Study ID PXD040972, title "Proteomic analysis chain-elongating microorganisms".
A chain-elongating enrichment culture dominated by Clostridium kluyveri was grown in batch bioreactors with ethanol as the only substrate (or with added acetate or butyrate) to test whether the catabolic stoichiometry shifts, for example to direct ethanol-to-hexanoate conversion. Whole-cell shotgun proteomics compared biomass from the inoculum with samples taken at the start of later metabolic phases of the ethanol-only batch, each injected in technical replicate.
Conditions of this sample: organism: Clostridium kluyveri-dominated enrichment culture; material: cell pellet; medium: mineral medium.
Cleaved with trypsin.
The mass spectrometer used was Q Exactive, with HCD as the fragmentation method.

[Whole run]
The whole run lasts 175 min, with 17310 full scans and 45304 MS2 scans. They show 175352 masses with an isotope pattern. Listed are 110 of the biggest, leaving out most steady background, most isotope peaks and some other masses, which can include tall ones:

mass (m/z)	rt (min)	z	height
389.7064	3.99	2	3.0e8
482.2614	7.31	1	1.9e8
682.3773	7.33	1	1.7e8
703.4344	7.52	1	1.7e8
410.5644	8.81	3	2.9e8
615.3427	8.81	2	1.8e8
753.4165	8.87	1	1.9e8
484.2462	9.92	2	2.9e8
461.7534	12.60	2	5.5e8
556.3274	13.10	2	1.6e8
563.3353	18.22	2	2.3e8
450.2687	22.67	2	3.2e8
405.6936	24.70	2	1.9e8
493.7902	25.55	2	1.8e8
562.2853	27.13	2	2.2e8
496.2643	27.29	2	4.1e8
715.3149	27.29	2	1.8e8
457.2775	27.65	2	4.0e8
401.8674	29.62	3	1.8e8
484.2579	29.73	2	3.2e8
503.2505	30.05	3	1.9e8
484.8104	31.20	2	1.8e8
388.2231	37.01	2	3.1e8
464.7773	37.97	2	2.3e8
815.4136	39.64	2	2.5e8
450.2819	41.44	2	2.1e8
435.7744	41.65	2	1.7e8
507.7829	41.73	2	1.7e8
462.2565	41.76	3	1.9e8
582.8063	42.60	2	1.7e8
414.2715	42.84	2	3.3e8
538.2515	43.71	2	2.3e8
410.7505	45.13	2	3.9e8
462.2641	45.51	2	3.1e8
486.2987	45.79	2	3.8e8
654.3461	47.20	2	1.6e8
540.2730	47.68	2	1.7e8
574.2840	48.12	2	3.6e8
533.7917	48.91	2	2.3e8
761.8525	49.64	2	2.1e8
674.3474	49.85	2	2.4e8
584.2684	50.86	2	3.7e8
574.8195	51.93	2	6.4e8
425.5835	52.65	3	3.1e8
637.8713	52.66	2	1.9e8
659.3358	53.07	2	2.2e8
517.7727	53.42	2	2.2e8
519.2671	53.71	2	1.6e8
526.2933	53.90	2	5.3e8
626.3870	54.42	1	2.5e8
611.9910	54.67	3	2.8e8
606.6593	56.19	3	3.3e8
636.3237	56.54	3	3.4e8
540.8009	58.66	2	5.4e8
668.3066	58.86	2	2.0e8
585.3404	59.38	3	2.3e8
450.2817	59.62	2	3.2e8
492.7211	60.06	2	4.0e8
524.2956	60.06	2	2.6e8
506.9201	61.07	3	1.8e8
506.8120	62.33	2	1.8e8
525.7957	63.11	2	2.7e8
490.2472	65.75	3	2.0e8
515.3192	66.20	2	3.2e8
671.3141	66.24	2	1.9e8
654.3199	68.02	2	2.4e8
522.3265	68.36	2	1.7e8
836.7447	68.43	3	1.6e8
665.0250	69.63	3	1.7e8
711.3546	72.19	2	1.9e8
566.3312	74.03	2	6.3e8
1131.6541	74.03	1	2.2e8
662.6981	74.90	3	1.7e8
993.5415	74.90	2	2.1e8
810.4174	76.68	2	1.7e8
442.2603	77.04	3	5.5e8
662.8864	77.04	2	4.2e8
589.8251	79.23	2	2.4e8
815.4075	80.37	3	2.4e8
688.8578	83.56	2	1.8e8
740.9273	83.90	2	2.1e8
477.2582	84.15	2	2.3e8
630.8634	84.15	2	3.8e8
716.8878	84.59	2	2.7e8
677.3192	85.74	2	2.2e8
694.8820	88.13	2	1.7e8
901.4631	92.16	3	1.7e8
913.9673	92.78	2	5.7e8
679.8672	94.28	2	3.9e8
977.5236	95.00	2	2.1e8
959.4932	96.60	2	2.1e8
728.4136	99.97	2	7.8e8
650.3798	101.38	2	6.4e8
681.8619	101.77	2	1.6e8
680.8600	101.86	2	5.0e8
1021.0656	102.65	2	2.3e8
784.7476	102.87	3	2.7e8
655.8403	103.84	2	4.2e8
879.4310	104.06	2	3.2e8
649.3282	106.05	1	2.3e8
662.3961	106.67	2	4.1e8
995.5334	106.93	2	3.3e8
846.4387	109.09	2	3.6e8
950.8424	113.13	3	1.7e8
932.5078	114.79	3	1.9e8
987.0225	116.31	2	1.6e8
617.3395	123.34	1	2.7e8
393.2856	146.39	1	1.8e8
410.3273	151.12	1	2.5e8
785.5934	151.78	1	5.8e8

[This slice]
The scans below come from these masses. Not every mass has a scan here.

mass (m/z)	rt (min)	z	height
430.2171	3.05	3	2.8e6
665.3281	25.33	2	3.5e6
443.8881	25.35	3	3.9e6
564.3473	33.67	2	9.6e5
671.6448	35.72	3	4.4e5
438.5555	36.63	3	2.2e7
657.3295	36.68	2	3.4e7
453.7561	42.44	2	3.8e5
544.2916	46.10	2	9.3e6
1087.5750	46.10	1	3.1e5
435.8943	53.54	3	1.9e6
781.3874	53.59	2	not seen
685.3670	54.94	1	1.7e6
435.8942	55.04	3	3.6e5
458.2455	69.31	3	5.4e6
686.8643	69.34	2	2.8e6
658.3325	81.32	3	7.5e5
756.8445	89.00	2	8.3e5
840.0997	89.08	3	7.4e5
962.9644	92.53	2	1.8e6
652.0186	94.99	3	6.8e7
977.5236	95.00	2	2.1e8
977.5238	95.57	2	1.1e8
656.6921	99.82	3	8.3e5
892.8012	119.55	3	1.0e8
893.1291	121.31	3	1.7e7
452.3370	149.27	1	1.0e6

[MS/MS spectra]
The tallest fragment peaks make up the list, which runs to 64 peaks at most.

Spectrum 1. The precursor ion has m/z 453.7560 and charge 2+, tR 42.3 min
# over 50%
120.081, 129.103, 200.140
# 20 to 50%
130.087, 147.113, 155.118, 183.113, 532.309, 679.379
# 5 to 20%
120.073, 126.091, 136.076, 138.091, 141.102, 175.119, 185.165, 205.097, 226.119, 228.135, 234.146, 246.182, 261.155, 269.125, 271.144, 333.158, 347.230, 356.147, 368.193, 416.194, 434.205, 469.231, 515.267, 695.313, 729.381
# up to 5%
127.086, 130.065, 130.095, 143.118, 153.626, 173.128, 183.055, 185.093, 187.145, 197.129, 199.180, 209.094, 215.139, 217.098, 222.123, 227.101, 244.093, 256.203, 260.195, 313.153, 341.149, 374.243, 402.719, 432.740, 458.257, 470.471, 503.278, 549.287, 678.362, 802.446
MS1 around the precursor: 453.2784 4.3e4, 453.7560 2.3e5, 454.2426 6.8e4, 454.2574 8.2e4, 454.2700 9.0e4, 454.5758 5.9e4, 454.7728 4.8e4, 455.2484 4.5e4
Match: NIFGQTVK, 95%
Identified fragments:
* 120.08 = immonium F
* 129.10 = y1-18
* 130.09 = y1-17
* 147.11 = y1
* 200.14 = a2
* 205.10 = FG internal
* 228.14 = b2
* 246.18 = y2
* 333.16 = FGQ internal
* 347.23 = y3
* 434.21 = FGQT internal
* 458.26 = y4-17
* 532.31 = y5
* 679.38 = y6

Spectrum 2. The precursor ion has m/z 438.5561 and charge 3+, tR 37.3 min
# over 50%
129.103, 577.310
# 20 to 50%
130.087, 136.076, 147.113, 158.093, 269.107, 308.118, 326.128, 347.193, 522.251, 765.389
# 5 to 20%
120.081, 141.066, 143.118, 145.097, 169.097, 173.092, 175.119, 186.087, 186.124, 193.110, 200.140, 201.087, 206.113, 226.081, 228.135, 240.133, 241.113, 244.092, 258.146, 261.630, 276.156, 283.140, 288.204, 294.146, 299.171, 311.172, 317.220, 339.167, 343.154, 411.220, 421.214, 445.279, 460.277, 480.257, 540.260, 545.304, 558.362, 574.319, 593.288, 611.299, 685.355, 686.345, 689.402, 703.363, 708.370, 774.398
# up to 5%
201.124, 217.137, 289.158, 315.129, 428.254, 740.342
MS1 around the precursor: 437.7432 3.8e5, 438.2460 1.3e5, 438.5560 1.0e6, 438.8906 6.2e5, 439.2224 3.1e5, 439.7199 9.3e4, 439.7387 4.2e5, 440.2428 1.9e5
Match: HMGITAENIAEK, 99%
Identified fragments:
* 129.10 = y1-18
* 130.09 = y1-17
* 147.11 = y1
* 241.11 = a2
* 258.15 = y2-18
* 261.63 = b5-18^2
* 269.11 = b2
* 276.16 = y2
* 299.17 = NIA internal
* 308.12 = b3-18
* 315.13 = AEN internal
* 326.13 = b3
* 347.19 = y3
* 460.28 = y4
* 522.25 = b5-18
* 540.26 = b5
* 574.32 = y5
* 593.29 = b6-18
* 611.30 = b6
* 685.36 = y6-18
* 703.36 = y6
* 740.34 = b7
* 774.40 = y7

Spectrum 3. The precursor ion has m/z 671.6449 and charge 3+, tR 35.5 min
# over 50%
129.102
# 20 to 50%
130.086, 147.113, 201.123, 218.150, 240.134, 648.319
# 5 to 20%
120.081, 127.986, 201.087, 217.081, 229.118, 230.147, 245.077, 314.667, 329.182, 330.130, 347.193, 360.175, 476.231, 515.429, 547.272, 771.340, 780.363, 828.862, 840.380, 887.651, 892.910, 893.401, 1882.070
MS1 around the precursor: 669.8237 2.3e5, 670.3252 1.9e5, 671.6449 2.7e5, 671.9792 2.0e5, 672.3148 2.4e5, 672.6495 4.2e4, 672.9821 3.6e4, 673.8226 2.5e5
Match: VEKDTERDNFMTAEEAK, 99%
Identified fragments:
* 120.08 = immonium F
* 129.10 = y1-18
* 130.09 = y1-17
* 147.11 = y1
* 201.09 = AE internal
* 201.12 = a2
* 217.08 = DT internal
* 218.15 = y2
* 229.12 = b2
* 329.18 = y3-18
* 330.13 = AEE internal
* 347.19 = y3
* 476.23 = y4
* 547.27 = y5
* 648.32 = y6
* 828.86 = y14^2
* 892.91 = y15^2

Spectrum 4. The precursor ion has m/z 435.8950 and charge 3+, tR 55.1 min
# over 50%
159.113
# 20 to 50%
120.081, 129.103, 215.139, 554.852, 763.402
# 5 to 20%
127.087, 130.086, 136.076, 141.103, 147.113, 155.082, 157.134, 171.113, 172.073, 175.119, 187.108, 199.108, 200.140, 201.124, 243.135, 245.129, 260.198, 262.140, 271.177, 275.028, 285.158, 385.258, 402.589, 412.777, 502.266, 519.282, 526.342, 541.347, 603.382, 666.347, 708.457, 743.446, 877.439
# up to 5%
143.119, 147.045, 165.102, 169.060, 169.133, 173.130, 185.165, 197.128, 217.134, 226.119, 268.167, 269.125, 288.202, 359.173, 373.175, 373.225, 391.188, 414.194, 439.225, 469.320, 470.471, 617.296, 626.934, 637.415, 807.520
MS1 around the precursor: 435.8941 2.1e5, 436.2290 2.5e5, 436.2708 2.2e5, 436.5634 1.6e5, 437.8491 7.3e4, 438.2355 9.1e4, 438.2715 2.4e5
Match: SVLENPFKEDK, 99%
Identified fragments:
* 120.08 = immonium F
* 129.10 = y1-18
* 130.09 = y1-17
* 147.11 = y1
* 159.11 = a2
* 187.11 = b2
* 262.14 = y2
* 359.17 = NPF internal
* 373.18 = y3-18
* 373.23 = PFK internal
* 391.19 = y3
* 439.23 = y7^2
* 502.27 = PFKE internal
* 519.28 = y4
* 617.30 = PFKED internal
* 666.35 = y5
* 763.40 = y6
* 877.44 = y7

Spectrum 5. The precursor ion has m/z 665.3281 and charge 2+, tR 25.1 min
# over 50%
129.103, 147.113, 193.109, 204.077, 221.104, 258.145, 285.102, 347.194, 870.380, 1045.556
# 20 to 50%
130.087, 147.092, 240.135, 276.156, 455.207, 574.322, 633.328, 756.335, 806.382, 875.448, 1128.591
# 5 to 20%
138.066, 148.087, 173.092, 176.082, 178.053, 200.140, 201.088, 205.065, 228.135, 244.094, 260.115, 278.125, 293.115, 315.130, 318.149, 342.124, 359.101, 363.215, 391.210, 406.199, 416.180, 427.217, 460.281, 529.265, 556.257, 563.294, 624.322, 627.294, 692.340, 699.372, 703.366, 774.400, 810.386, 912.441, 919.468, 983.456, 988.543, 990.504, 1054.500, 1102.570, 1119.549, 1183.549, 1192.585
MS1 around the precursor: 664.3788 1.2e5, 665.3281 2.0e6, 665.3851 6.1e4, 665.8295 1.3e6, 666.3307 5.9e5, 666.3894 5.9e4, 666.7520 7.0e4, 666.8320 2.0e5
Against scan 2, the neutral mass is about 16.00 Da heavier. The peaks in common include scan 2's y1, y2, y3, y4, y5, y6 and y7. Shifted by that mass: that scan's b2 to 285.10, b3 to 342.12, b5 to 556.26, b6 to 627.29, b7 to 756.34.
Match: HM[+15.9949]GITAENIAEK, 99%
Identified fragments:
* 129.10 = y1-18
* 130.09 = y1-17
* 147.11 = y1
* 173.09 = TA internal
* 200.14 = NI-28 internal
* 201.09 = AE internal
* 205.07 = M[+15.9949]G internal
* 221.10 = b2-64
* 228.14 = NI internal
* 244.09 = EN internal
* 258.15 = y2-18
* 276.16 = y2
* 278.13 = b3-64
* 285.10 = b2
* 315.13 = AEN internal
* 318.15 = M[+15.9949]GI internal
* 342.12 = b3
* 347.19 = y3
* 391.21 = b4-64
* 416.18 = TAEN internal
* 427.22 = a4
* 455.21 = b4
* 460.28 = y4
* 556.26 = b5
* 563.29 = b6-64
* 574.32 = y5
* 627.29 = b6
* 633.33 = p-64^2
* 692.34 = b7-64
* 703.37 = y6
* 756.34 = b7
* 774.40 = y7
* 806.38 = b8-64
* 870.38 = b8
* 875.45 = y8
* 919.47 = b9-64
* 983.46 = b9
* 988.54 = y9
* 990.50 = b10-64
* 1045.56 = y10
* 1054.50 = b10
* 1119.55 = b11-64
* 1128.59 = y11-64
* 1183.55 = b11
* 1192.59 = y11

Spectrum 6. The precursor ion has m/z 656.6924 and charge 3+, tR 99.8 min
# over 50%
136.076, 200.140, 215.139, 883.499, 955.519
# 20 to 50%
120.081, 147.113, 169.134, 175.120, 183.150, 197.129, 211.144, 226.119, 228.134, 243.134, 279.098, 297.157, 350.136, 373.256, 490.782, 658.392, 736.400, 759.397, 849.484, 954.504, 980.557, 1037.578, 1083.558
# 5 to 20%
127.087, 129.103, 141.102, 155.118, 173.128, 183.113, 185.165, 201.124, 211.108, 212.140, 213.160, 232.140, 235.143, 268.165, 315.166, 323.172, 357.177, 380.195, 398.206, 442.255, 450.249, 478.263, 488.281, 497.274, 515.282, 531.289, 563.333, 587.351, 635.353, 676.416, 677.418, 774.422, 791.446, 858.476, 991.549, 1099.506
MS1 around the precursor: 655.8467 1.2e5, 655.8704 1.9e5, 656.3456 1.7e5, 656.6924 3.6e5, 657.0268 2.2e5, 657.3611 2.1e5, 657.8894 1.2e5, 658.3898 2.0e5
Match: not identified

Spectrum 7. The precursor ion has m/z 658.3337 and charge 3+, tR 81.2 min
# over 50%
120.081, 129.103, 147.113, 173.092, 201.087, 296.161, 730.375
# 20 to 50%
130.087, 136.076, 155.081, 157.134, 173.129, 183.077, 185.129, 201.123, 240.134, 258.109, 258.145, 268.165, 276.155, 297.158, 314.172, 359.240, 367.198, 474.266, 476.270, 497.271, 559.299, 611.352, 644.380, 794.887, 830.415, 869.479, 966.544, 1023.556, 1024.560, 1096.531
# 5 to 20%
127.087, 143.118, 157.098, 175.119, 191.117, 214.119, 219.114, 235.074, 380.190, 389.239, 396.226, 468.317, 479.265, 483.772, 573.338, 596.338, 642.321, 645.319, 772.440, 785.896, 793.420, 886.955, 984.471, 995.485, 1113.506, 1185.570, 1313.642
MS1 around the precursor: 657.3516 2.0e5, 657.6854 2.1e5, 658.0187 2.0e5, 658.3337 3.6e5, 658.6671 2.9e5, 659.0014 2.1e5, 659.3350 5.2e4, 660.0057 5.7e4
Match: EALAEGLGDLRQEDSLEK, 99%
Identified fragments:
* 129.10 = y1-18
* 130.09 = y1-17
* 147.11 = y1
* 157.13 = AL-28 internal
* 173.09 = a2
* 173.13 = SL-28 internal
* 183.08 = b2-18
* 185.13 = AL internal
* 201.09 = b2
* 201.12 = SL internal
* 258.11 = QE internal
* 258.15 = y2-18
* 276.16 = y2
* 296.16 = b3-18
* 314.17 = b3
* 367.20 = b4-18
* 389.24 = y3
* 476.27 = y4
* 559.30 = y9^2
* 645.32 = y11^2
* 730.38 = y13^2
* 785.90 = y14-18^2
* 794.89 = y14^2
* 830.42 = y15^2
* 886.96 = y16^2
Likely also present: VGGTVTVVSM[+15.9949]GPPQAVDALR (3+), giving b2 157.10, y1 175.12, b3 214.12, y3 359.24, y4 474.27, y5 573.34, y8 869.48, y9 966.54, y10 1023.56

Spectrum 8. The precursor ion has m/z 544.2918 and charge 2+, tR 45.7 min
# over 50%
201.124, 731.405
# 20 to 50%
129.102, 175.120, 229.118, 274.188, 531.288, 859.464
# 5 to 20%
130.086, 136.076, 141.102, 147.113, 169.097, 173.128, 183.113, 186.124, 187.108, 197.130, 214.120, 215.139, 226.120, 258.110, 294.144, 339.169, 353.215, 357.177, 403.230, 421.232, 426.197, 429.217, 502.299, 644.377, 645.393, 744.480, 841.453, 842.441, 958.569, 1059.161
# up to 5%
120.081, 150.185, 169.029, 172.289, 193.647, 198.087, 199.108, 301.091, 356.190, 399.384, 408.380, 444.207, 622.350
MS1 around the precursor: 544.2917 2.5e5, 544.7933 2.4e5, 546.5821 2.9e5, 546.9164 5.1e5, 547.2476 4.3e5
Match: DLQSIQEVR, 99%
Identified fragments:
* 175.12 = y1
* 201.12 = a2
* 229.12 = b2
* 258.11 = QE internal
* 274.19 = y2
* 339.17 = b3-18
* 357.18 = b3
* 403.23 = y3
* 421.23 = y7-18^2
* 426.20 = b4-18
* 444.21 = b4
* 531.29 = y4
* 644.38 = y5
* 731.41 = y6
* 841.45 = y7-18
* 842.44 = y7-17
* 859.46 = y7

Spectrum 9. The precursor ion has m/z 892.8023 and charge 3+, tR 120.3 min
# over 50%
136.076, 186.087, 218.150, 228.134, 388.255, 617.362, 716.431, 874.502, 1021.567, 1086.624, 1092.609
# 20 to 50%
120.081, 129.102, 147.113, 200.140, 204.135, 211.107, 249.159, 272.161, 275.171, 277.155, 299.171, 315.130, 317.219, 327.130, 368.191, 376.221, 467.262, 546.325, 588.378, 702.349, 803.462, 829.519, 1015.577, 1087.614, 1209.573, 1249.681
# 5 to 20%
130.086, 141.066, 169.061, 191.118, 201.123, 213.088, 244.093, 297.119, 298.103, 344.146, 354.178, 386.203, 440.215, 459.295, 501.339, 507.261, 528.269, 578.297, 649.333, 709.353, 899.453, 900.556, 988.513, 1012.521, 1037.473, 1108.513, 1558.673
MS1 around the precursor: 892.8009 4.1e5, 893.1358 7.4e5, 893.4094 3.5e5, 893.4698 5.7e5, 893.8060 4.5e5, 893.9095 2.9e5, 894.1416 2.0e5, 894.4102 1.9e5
Match: LYVANASPATPDNLYADALVASALAGK, 99%
Identified fragments:
* 129.10 = y1-18
* 130.09 = y1-17
* 136.08 = immonium Y
* 147.11 = y1
* 204.14 = y2
* 249.16 = a2
* 272.16 = SAL internal
* 275.17 = y3
* 277.16 = b2
* 327.13 = PDN internal
* 376.22 = b3
* 388.26 = y4
* 440.22 = PDNL internal
* 459.30 = y5
* 546.33 = y6
* 617.36 = y7
* 702.35 = b7-17
* 716.43 = y8
* 829.52 = y9
* 900.56 = y10
* 988.51 = b10
* 1015.58 = y11
* 1086.62 = y12
* 1249.68 = y13

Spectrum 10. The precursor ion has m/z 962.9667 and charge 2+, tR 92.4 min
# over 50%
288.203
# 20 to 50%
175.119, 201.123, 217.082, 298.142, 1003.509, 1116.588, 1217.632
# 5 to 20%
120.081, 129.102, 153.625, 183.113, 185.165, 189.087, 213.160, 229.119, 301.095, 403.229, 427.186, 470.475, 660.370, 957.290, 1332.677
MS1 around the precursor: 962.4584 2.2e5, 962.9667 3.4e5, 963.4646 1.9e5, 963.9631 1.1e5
Match: EVSEFDTLDEVKEDIR picked at isotope +1, 99%
Identified fragments:
* 120.08 = immonium F
* 175.12 = y1
* 189.09 = SE-28 internal
* 201.12 = a2
* 217.08 = SE internal
* 229.12 = b2
* 288.20 = y2
* 298.14 = b3-18
* 403.23 = y3
* 427.19 = b4-18
* 660.37 = y5
* 1003.51 = y8
* 1116.59 = y9
* 1217.63 = y10
* 1332.68 = y11

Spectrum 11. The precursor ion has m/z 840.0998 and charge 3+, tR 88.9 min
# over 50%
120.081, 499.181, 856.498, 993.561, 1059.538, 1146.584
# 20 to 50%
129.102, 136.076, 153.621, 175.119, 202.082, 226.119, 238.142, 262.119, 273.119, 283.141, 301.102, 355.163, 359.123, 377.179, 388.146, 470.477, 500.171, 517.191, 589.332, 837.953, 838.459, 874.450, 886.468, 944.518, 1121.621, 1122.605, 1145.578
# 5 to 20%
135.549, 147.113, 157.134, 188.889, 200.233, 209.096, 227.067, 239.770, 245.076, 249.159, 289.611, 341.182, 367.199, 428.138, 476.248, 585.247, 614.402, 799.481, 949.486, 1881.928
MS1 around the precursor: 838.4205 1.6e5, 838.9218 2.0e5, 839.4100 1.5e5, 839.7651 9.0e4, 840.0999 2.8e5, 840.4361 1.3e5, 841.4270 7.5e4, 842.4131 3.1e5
Match: EDSDAIVNPANSALQHGGGAALAIAR, 90%
Identified fragments:
* 175.12 = y1
* 227.07 = b2-18
* 245.08 = b2
* 273.12 = ANS internal
* 283.14 = NPA internal
* 500.17 = b5-18
* 614.40 = y6
* 799.48 = y9
* 837.95 = y18^2
* 838.46 = y18^2 13C
* 856.50 = y10
* 886.47 = y19-17^2
* 944.52 = y20^2
* 993.56 = y11
* 1121.62 = y12

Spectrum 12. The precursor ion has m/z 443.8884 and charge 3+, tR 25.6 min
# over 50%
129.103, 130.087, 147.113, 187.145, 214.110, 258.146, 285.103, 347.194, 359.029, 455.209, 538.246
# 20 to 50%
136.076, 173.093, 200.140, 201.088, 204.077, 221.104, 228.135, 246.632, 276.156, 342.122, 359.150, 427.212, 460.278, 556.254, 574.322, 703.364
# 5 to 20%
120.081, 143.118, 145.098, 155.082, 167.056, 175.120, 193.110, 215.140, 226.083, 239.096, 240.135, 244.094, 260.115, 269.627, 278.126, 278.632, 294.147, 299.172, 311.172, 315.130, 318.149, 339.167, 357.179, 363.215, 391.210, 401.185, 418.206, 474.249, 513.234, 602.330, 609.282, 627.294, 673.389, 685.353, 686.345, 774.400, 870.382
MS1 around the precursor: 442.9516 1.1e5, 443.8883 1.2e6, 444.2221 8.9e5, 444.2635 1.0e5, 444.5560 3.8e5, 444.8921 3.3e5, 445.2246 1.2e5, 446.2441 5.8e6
The same neutral mass as scan 5, at another charge and at about the same time. The peaks in common include scan 5's b8, y1, y2, y3, y4, y5, y6 and y7.
Match: HM[+15.9949]GITAENIAEK, 98%
Identified fragments:
* 129.10 = y1-18
* 130.09 = y1-17
* 145.10 = TA-28 internal
* 147.11 = y1
* 155.08 = TA-18 internal
* 173.09 = TA internal
* 187.15 = IT-28 internal
* 200.14 = NI-28 internal
* 201.09 = AE internal
* 215.14 = IT internal
* 221.10 = b2-64
* 226.08 = EN-18 internal
* 228.14 = NI internal
* 244.09 = EN internal
* 258.15 = y2-18
* 269.63 = b5-18^2
* 276.16 = y2
* 278.13 = b3-64
* 278.63 = b5^2
* 285.10 = b2
* 299.17 = NIA internal
* 315.13 = AEN internal
* 318.15 = M[+15.9949]GI internal
* 339.17 = ENI-18 internal
* 342.12 = b3
* 347.19 = y3
* 357.18 = ENI internal
* 391.21 = b4-64
* 427.21 = a4
* 455.21 = b4
* 460.28 = y4
* 538.25 = b5-18
* 556.25 = b5
* 574.32 = y5
* 609.28 = b6-18
* 627.29 = b6
* 685.35 = y6-18
* 686.35 = y6-17
* 703.36 = y6
* 774.40 = y7
* 870.38 = b8

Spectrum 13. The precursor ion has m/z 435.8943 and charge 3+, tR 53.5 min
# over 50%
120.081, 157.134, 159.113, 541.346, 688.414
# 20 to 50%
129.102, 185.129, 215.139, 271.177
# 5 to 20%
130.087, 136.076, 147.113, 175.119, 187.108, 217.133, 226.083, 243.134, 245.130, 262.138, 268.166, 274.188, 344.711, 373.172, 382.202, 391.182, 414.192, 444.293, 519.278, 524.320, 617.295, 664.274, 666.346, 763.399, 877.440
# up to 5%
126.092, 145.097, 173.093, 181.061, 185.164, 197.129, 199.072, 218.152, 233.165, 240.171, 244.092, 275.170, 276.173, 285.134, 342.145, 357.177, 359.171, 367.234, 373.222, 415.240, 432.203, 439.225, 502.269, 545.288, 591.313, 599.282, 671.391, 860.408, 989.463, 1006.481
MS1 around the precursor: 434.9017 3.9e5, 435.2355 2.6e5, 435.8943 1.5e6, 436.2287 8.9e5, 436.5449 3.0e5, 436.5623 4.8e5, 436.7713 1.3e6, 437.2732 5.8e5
Same precursor as scan 4, but 2 min earlier. Shared peaks include that scan's y1, y2, y3, y4, y5, y6, y7 and y7^2.
Match: SVLENPFKEDK, 99%
Identified fragments:
* 120.08 = immonium F
* 129.10 = y1-18
* 130.09 = y1-17
* 147.11 = y1
* 159.11 = a2
* 187.11 = b2
* 262.14 = y2
* 357.18 = LEN internal
* 359.17 = NPF internal
* 373.17 = y3-18
* 373.22 = PFK internal
* 382.20 = y6^2
* 391.18 = y3
* 439.23 = y7^2
* 502.27 = PFKE internal
* 519.28 = y4
* 617.30 = PFKED internal
* 666.35 = y5
* 763.40 = y6
* 860.41 = y7-17
* 877.44 = y7
* 989.46 = y8-17
* 1006.48 = y8

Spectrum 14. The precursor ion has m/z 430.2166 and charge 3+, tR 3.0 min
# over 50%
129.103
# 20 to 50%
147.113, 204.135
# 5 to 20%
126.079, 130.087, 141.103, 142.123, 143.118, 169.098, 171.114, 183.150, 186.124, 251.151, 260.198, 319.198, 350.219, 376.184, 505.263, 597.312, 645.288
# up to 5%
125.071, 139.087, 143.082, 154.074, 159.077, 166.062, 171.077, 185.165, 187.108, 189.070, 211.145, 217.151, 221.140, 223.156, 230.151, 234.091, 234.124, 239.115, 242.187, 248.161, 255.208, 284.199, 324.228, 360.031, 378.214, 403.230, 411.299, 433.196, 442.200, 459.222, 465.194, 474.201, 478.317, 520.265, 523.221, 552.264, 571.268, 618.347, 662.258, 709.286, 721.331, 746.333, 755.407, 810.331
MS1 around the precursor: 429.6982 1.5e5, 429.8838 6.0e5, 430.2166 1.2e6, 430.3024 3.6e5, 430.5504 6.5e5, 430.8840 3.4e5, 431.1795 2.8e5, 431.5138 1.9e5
Match: GKGGSM[+15.9949]HIADATK, 95%
Identified fragments:
* 129.10 = y1-18
* 130.09 = y1-17
* 147.11 = y1
* 169.10 = b2-17
* 186.12 = b2
* 230.15 = y2-18
* 248.16 = y2
* 319.20 = y3
* 505.26 = y5
* 520.27 = y11-64^2
* 552.26 = y11^2
* 618.35 = y6
* 755.41 = y7
Likely also present: KVLHTGEM[+15.9949]GDGK (3+), giving y2 204.14, y4 376.18, b4 478.32, y5 523.22, y7 709.29, y8 810.33

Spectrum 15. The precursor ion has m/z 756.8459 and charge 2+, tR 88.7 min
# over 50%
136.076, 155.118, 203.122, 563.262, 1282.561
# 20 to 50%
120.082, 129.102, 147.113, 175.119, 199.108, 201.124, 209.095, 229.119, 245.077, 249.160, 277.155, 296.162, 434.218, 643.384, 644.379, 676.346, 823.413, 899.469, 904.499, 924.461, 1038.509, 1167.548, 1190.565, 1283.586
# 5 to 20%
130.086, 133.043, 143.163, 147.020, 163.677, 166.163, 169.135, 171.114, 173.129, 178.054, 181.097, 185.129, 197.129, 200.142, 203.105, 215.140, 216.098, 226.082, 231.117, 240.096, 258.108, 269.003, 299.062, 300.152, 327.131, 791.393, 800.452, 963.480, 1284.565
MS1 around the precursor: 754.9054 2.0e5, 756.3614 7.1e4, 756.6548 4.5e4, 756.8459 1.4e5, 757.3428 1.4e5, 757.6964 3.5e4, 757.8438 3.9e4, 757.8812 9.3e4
Match: VMDENTFIEQMR, 99%
Identified fragments:
* 120.08 = immonium F
* 175.12 = y1
* 203.12 = a2
* 231.12 = b2
* 434.22 = y3
* 563.26 = y4
* 676.35 = y5
* 823.41 = y6
* 924.46 = y7
* 1038.51 = y8
* 1167.55 = y9

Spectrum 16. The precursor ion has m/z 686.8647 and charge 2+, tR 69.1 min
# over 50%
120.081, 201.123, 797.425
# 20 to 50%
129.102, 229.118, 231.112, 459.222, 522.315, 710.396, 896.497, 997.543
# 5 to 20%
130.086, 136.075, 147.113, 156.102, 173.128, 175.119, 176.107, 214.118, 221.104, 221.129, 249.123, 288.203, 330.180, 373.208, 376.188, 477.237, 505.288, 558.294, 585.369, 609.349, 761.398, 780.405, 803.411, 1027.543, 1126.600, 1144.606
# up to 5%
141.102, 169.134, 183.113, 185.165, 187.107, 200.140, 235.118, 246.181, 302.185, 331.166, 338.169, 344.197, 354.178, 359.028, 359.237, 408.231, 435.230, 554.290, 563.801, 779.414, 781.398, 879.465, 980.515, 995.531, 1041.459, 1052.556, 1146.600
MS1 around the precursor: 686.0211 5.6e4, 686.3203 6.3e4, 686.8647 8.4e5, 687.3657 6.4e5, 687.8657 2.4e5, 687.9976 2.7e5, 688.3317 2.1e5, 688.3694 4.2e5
Match: DIFTVSTSPHIR, 99%
Identified fragments:
* 120.08 = immonium F
* 175.12 = y1
* 187.11 = VS internal
* 201.12 = a2
* 221.13 = FT-28 internal
* 229.12 = b2
* 231.11 = FT-18 internal
* 235.12 = PH internal
* 249.12 = FT internal
* 288.20 = y2
* 376.19 = b3
* 408.23 = y3-17
* 459.22 = b4-18
* 477.24 = b4
* 505.29 = y4-17
* 522.32 = y4
* 558.29 = b5-18
* 563.80 = y10-18^2
* 609.35 = y5
* 710.40 = y6
* 779.41 = y7-18
* 780.41 = y7-17
* 797.43 = y7
* 879.47 = y8-17
* 896.50 = y8
* 980.52 = y9-17
* 997.54 = y9
* 1126.60 = y10-18
* 1144.61 = y10

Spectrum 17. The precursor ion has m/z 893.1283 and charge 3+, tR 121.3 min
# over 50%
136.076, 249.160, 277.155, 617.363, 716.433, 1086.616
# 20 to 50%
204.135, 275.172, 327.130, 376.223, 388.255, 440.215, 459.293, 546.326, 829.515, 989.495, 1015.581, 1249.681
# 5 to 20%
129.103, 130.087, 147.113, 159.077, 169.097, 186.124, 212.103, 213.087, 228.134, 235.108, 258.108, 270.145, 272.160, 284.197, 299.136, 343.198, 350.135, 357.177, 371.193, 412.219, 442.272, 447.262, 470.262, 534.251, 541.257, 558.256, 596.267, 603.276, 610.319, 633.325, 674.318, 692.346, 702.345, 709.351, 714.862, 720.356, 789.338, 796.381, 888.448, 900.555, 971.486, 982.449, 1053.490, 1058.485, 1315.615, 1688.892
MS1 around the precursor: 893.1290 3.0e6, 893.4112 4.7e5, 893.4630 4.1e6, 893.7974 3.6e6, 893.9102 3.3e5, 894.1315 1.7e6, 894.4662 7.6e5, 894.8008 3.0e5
Against scan 9, this peptide measures about 0.98 Da heavier. Recurring here: that scan's y6, y7, y8, y9, y10, y11, y12 and y13. Moved by the same mass: that scan's b10 to 989.50.
Match: LYVAN[+0.9840]ASPATPDNLYADALVASALAGK, 95%
Identified fragments:
* 129.10 = y1-18
* 130.09 = y1-17
* 136.08 = immonium Y
* 147.11 = y1
* 159.08 = AS internal
* 169.10 = PA internal
* 186.12 = y2-18
* 204.14 = y2
* 213.09 = PD internal
* 228.13 = NL internal
* 235.11 = YA internal
* 249.16 = a2
* 258.11 = AN[+0.9840]A internal
* 270.15 = PAT internal
* 272.16 = SAL internal
* 275.17 = y3
* 277.16 = b2
* 284.20 = ALV internal
* 327.13 = PDN internal
* 343.20 = ASAL internal
* 350.14 = YAD internal
* 357.18 = VAN[+0.9840]A internal
* 371.19 = ADAL internal
* 376.22 = b3
* 388.26 = y4
* 440.22 = PDNL internal
* 447.26 = b4
* 459.29 = y5
* 546.33 = y6
* 596.27 = PATPDN internal
* 603.28 = PDNLY internal
* 617.36 = y7
* 633.33 = b6
* 674.32 = PDNLYA internal
* 702.35 = b7-18
* 716.43 = y8
* 720.36 = b7
* 829.52 = y9
* 888.45 = b9
* 900.56 = y10
* 971.49 = b10-18
* 989.50 = b10
* 1015.58 = y11
* 1086.62 = y12
* 1249.68 = y13
* 1315.62 = b13
* 1688.89 = y17

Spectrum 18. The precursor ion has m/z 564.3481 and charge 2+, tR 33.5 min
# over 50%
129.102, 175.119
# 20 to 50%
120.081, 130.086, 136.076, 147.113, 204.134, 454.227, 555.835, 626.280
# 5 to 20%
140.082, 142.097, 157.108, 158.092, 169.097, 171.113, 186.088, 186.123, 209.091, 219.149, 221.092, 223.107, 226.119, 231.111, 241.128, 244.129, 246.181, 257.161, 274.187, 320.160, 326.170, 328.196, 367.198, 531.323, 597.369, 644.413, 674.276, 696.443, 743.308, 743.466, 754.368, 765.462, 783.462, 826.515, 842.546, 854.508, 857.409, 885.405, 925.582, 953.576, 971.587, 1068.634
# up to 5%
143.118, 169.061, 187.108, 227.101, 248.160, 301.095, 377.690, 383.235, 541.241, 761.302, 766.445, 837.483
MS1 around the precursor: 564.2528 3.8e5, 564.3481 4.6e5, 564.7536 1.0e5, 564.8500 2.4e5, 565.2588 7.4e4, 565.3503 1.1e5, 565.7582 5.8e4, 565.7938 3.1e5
Match: REVVIVSAVR, 99%
Identified fragments:
* 157.11 = y1-18
* 158.09 = y1-17
* 175.12 = y1
* 257.16 = y2-17
* 274.19 = y2
* 328.20 = y3-17
* 383.24 = b7-18^2
* 531.32 = y5
* 555.84 = p-17^2
* 597.37 = b5
* 644.41 = y6
* 696.44 = b6
* 765.46 = b7-18
* 766.45 = b7-17
* 783.46 = b7
* 826.52 = a8
* 837.48 = b8-17
* 842.55 = y8
* 854.51 = b8
* 925.58 = a9
* 953.58 = b9
* 971.59 = y9

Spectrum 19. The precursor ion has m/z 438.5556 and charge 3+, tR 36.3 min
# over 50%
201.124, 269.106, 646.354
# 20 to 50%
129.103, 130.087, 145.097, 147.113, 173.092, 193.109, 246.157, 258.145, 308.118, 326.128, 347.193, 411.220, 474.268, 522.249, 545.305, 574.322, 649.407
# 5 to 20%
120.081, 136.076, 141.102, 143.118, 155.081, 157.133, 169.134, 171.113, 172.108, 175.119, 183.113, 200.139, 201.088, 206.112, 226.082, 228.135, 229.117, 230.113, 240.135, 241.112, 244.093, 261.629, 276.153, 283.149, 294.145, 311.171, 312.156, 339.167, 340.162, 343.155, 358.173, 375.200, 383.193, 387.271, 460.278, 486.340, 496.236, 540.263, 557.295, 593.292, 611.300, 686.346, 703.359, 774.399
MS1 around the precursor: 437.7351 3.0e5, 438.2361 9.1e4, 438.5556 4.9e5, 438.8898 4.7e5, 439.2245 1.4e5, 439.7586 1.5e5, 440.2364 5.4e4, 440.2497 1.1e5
The same precursor as scan 2. The peaks in common include scan 2's b6, y1, y2, y3, y4, y5, y6 and y7.
Match: HMGITAENIAEK, 99%
Identified fragments:
* 129.10 = y1-18
* 130.09 = y1-17
* 147.11 = y1
* 241.11 = a2
* 258.15 = y2-18
* 261.63 = b5-18^2
* 269.11 = b2
* 276.15 = y2
* 308.12 = b3-18
* 326.13 = b3
* 347.19 = y3
* 460.28 = y4
* 522.25 = b5-18
* 540.26 = b5
* 557.30 = y5-17
* 574.32 = y5
* 593.29 = b6-18
* 611.30 = b6
* 703.36 = y6
* 774.40 = y7

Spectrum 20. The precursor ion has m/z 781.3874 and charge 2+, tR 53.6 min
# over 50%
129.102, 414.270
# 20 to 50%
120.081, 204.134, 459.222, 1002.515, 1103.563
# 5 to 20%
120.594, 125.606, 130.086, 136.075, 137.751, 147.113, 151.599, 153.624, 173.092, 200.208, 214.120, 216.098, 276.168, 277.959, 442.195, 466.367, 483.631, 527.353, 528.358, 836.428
Match: SGTNVTGTSDDLPIGK, 90%
Identified fragments:
* 129.10 = y1-18
* 130.09 = y1-17
* 147.11 = y1
* 204.13 = y2
* 214.12 = NV internal
* 216.10 = TN internal
* 414.27 = y4
* 442.20 = b5-17
* 459.22 = b5
* 527.35 = y5
* 1002.52 = y10
* 1103.56 = y11

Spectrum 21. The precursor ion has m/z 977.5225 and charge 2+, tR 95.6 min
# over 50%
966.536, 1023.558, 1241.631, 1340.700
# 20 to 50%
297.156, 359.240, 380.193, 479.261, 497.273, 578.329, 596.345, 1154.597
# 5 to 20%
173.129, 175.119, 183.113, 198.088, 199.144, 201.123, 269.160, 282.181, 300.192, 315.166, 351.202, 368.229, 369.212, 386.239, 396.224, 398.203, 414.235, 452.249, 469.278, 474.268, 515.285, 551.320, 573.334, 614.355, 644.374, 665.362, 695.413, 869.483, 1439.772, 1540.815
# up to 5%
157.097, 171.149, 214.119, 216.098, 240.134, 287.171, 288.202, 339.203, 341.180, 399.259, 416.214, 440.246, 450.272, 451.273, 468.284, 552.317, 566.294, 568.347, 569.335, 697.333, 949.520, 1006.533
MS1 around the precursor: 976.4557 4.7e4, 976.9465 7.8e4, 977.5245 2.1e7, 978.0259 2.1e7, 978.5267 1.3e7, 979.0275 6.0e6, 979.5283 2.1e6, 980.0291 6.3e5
Match: VGGTVTVVSMGPPQAVDALR, 99%
Identified fragments:
* 157.10 = b2
* 171.15 = VV-28 internal
* 173.13 = TV-28 internal
* 175.12 = y1
* 183.11 = TV-18 internal
* 198.09 = GGT-18 internal
* 199.14 = VV internal
* 201.12 = TV internal
* 214.12 = b3
* 216.10 = GGT internal
* 282.18 = VTV-18 internal
* 287.17 = a4
* 288.20 = y2
* 297.16 = b4-18
* 300.19 = VTV internal
* 315.17 = b4
* 359.24 = y3
* 380.19 = GPPQ internal
* 386.24 = a5
* 396.22 = b5-18
* 399.26 = VTVV internal
* 414.24 = b5
* 474.27 = y4
* 497.27 = b6-18
* 515.29 = b6
* 573.33 = y5
* 596.35 = b7-18
* 614.36 = b7
* 644.37 = y6
* 695.41 = b8-18
* 869.48 = y8
* 966.54 = y9
* 1006.53 = y10-17
* 1023.56 = y10
* 1154.60 = y11
* 1241.63 = y12
* 1340.70 = y13
* 1439.77 = y14
* 1540.82 = y15

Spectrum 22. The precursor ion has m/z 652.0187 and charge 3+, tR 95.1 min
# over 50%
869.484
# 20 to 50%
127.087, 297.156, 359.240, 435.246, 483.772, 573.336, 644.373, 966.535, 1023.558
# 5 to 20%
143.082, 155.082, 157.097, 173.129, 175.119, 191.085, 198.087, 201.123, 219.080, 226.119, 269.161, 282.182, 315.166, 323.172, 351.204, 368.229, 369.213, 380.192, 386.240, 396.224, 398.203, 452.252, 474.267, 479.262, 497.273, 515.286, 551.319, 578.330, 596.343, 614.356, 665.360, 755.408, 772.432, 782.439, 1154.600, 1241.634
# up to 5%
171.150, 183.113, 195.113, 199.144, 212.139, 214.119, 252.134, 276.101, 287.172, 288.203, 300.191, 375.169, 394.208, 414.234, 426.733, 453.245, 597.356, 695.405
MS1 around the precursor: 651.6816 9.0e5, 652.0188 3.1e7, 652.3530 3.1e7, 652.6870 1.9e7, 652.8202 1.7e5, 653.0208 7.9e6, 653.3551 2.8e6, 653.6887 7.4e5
Same neutral mass as scan 21, at another charge. Shared peaks include scan 21's y4, y5, y6, y8, y9, y10, y11 and y12.
Match: VGGTVTVVSMGPPQAVDALR, 99%
Identified fragments:
* 127.09 = GP-28 internal
* 155.08 = GP internal
* 157.10 = b2
* 171.15 = VV-28 internal
* 173.13 = TV-28 internal
* 175.12 = y1
* 183.11 = TV-18 internal
* 191.09 = SM-28 internal
* 195.11 = PP internal
* 199.14 = VV internal
* 201.12 = TV internal
* 214.12 = b3
* 219.08 = SM internal
* 226.12 = PQ internal
* 252.13 = GPP internal
* 276.10 = SMG internal
* 282.18 = VTV-18 internal
* 287.17 = y5^2
* 288.20 = y2
* 297.16 = b4-18
* 300.19 = VTV internal
* 315.17 = b4
* 323.17 = PPQ internal
* 359.24 = y3
* 375.17 = VSMG internal
* 380.19 = GPPQ internal
* 386.24 = a5
* 394.21 = PPQA internal
* 396.22 = b5-18
* 414.23 = b5
* 426.73 = y8-17^2
* 435.25 = y8^2
* 474.27 = y4
* 483.77 = y9^2
* 497.27 = b6-18
* 515.29 = b6
* 573.34 = y5
* 596.34 = b7-18
* 614.36 = b7
* 644.37 = y6
* 695.41 = b8-18
* 755.41 = y7-17
* 772.43 = y7
* 782.44 = b9-18
* 869.48 = y8
* 966.54 = y9
* 1023.56 = y10
* 1154.60 = y11
* 1241.63 = y12

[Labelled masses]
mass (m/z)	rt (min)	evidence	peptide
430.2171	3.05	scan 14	GKGGSM[+15.9949]HIADATK
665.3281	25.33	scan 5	HM[+15.9949]GITAENIAEK
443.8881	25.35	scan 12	HM[+15.9949]GITAENIAEK
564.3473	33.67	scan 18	REVVIVSAVR
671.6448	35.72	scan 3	VEKDTERDNFMTAEEAK
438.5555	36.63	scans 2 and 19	HMGITAENIAEK
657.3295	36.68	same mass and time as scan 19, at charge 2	HMGITAENIAEK
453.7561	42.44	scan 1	NIFGQTVK
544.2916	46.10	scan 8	DLQSIQEVR
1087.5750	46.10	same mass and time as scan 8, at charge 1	DLQSIQEVR
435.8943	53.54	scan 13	SVLENPFKEDK
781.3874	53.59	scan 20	SGTNVTGTSDDLPIGK
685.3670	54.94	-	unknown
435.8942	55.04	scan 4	SVLENPFKEDK
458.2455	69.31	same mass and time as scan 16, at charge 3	DIFTVSTSPHIR
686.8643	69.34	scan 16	DIFTVSTSPHIR
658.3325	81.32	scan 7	EALAEGLGDLRQEDSLEK
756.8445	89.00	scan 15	VMDENTFIEQMR
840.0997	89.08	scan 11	EDSDAIVNPANSALQHGGGAALAIAR
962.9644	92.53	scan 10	EVSEFDTLDEVKEDIR picked at isotope +1
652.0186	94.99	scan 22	VGGTVTVVSMGPPQAVDALR
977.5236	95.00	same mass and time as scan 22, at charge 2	VGGTVTVVSMGPPQAVDALR
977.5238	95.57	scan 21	VGGTVTVVSMGPPQAVDALR
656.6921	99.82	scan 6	unknown
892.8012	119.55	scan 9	LYVANASPATPDNLYADALVASALAGK
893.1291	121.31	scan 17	LYVAN[+0.9840]ASPATPDNLYADALVASALAGK
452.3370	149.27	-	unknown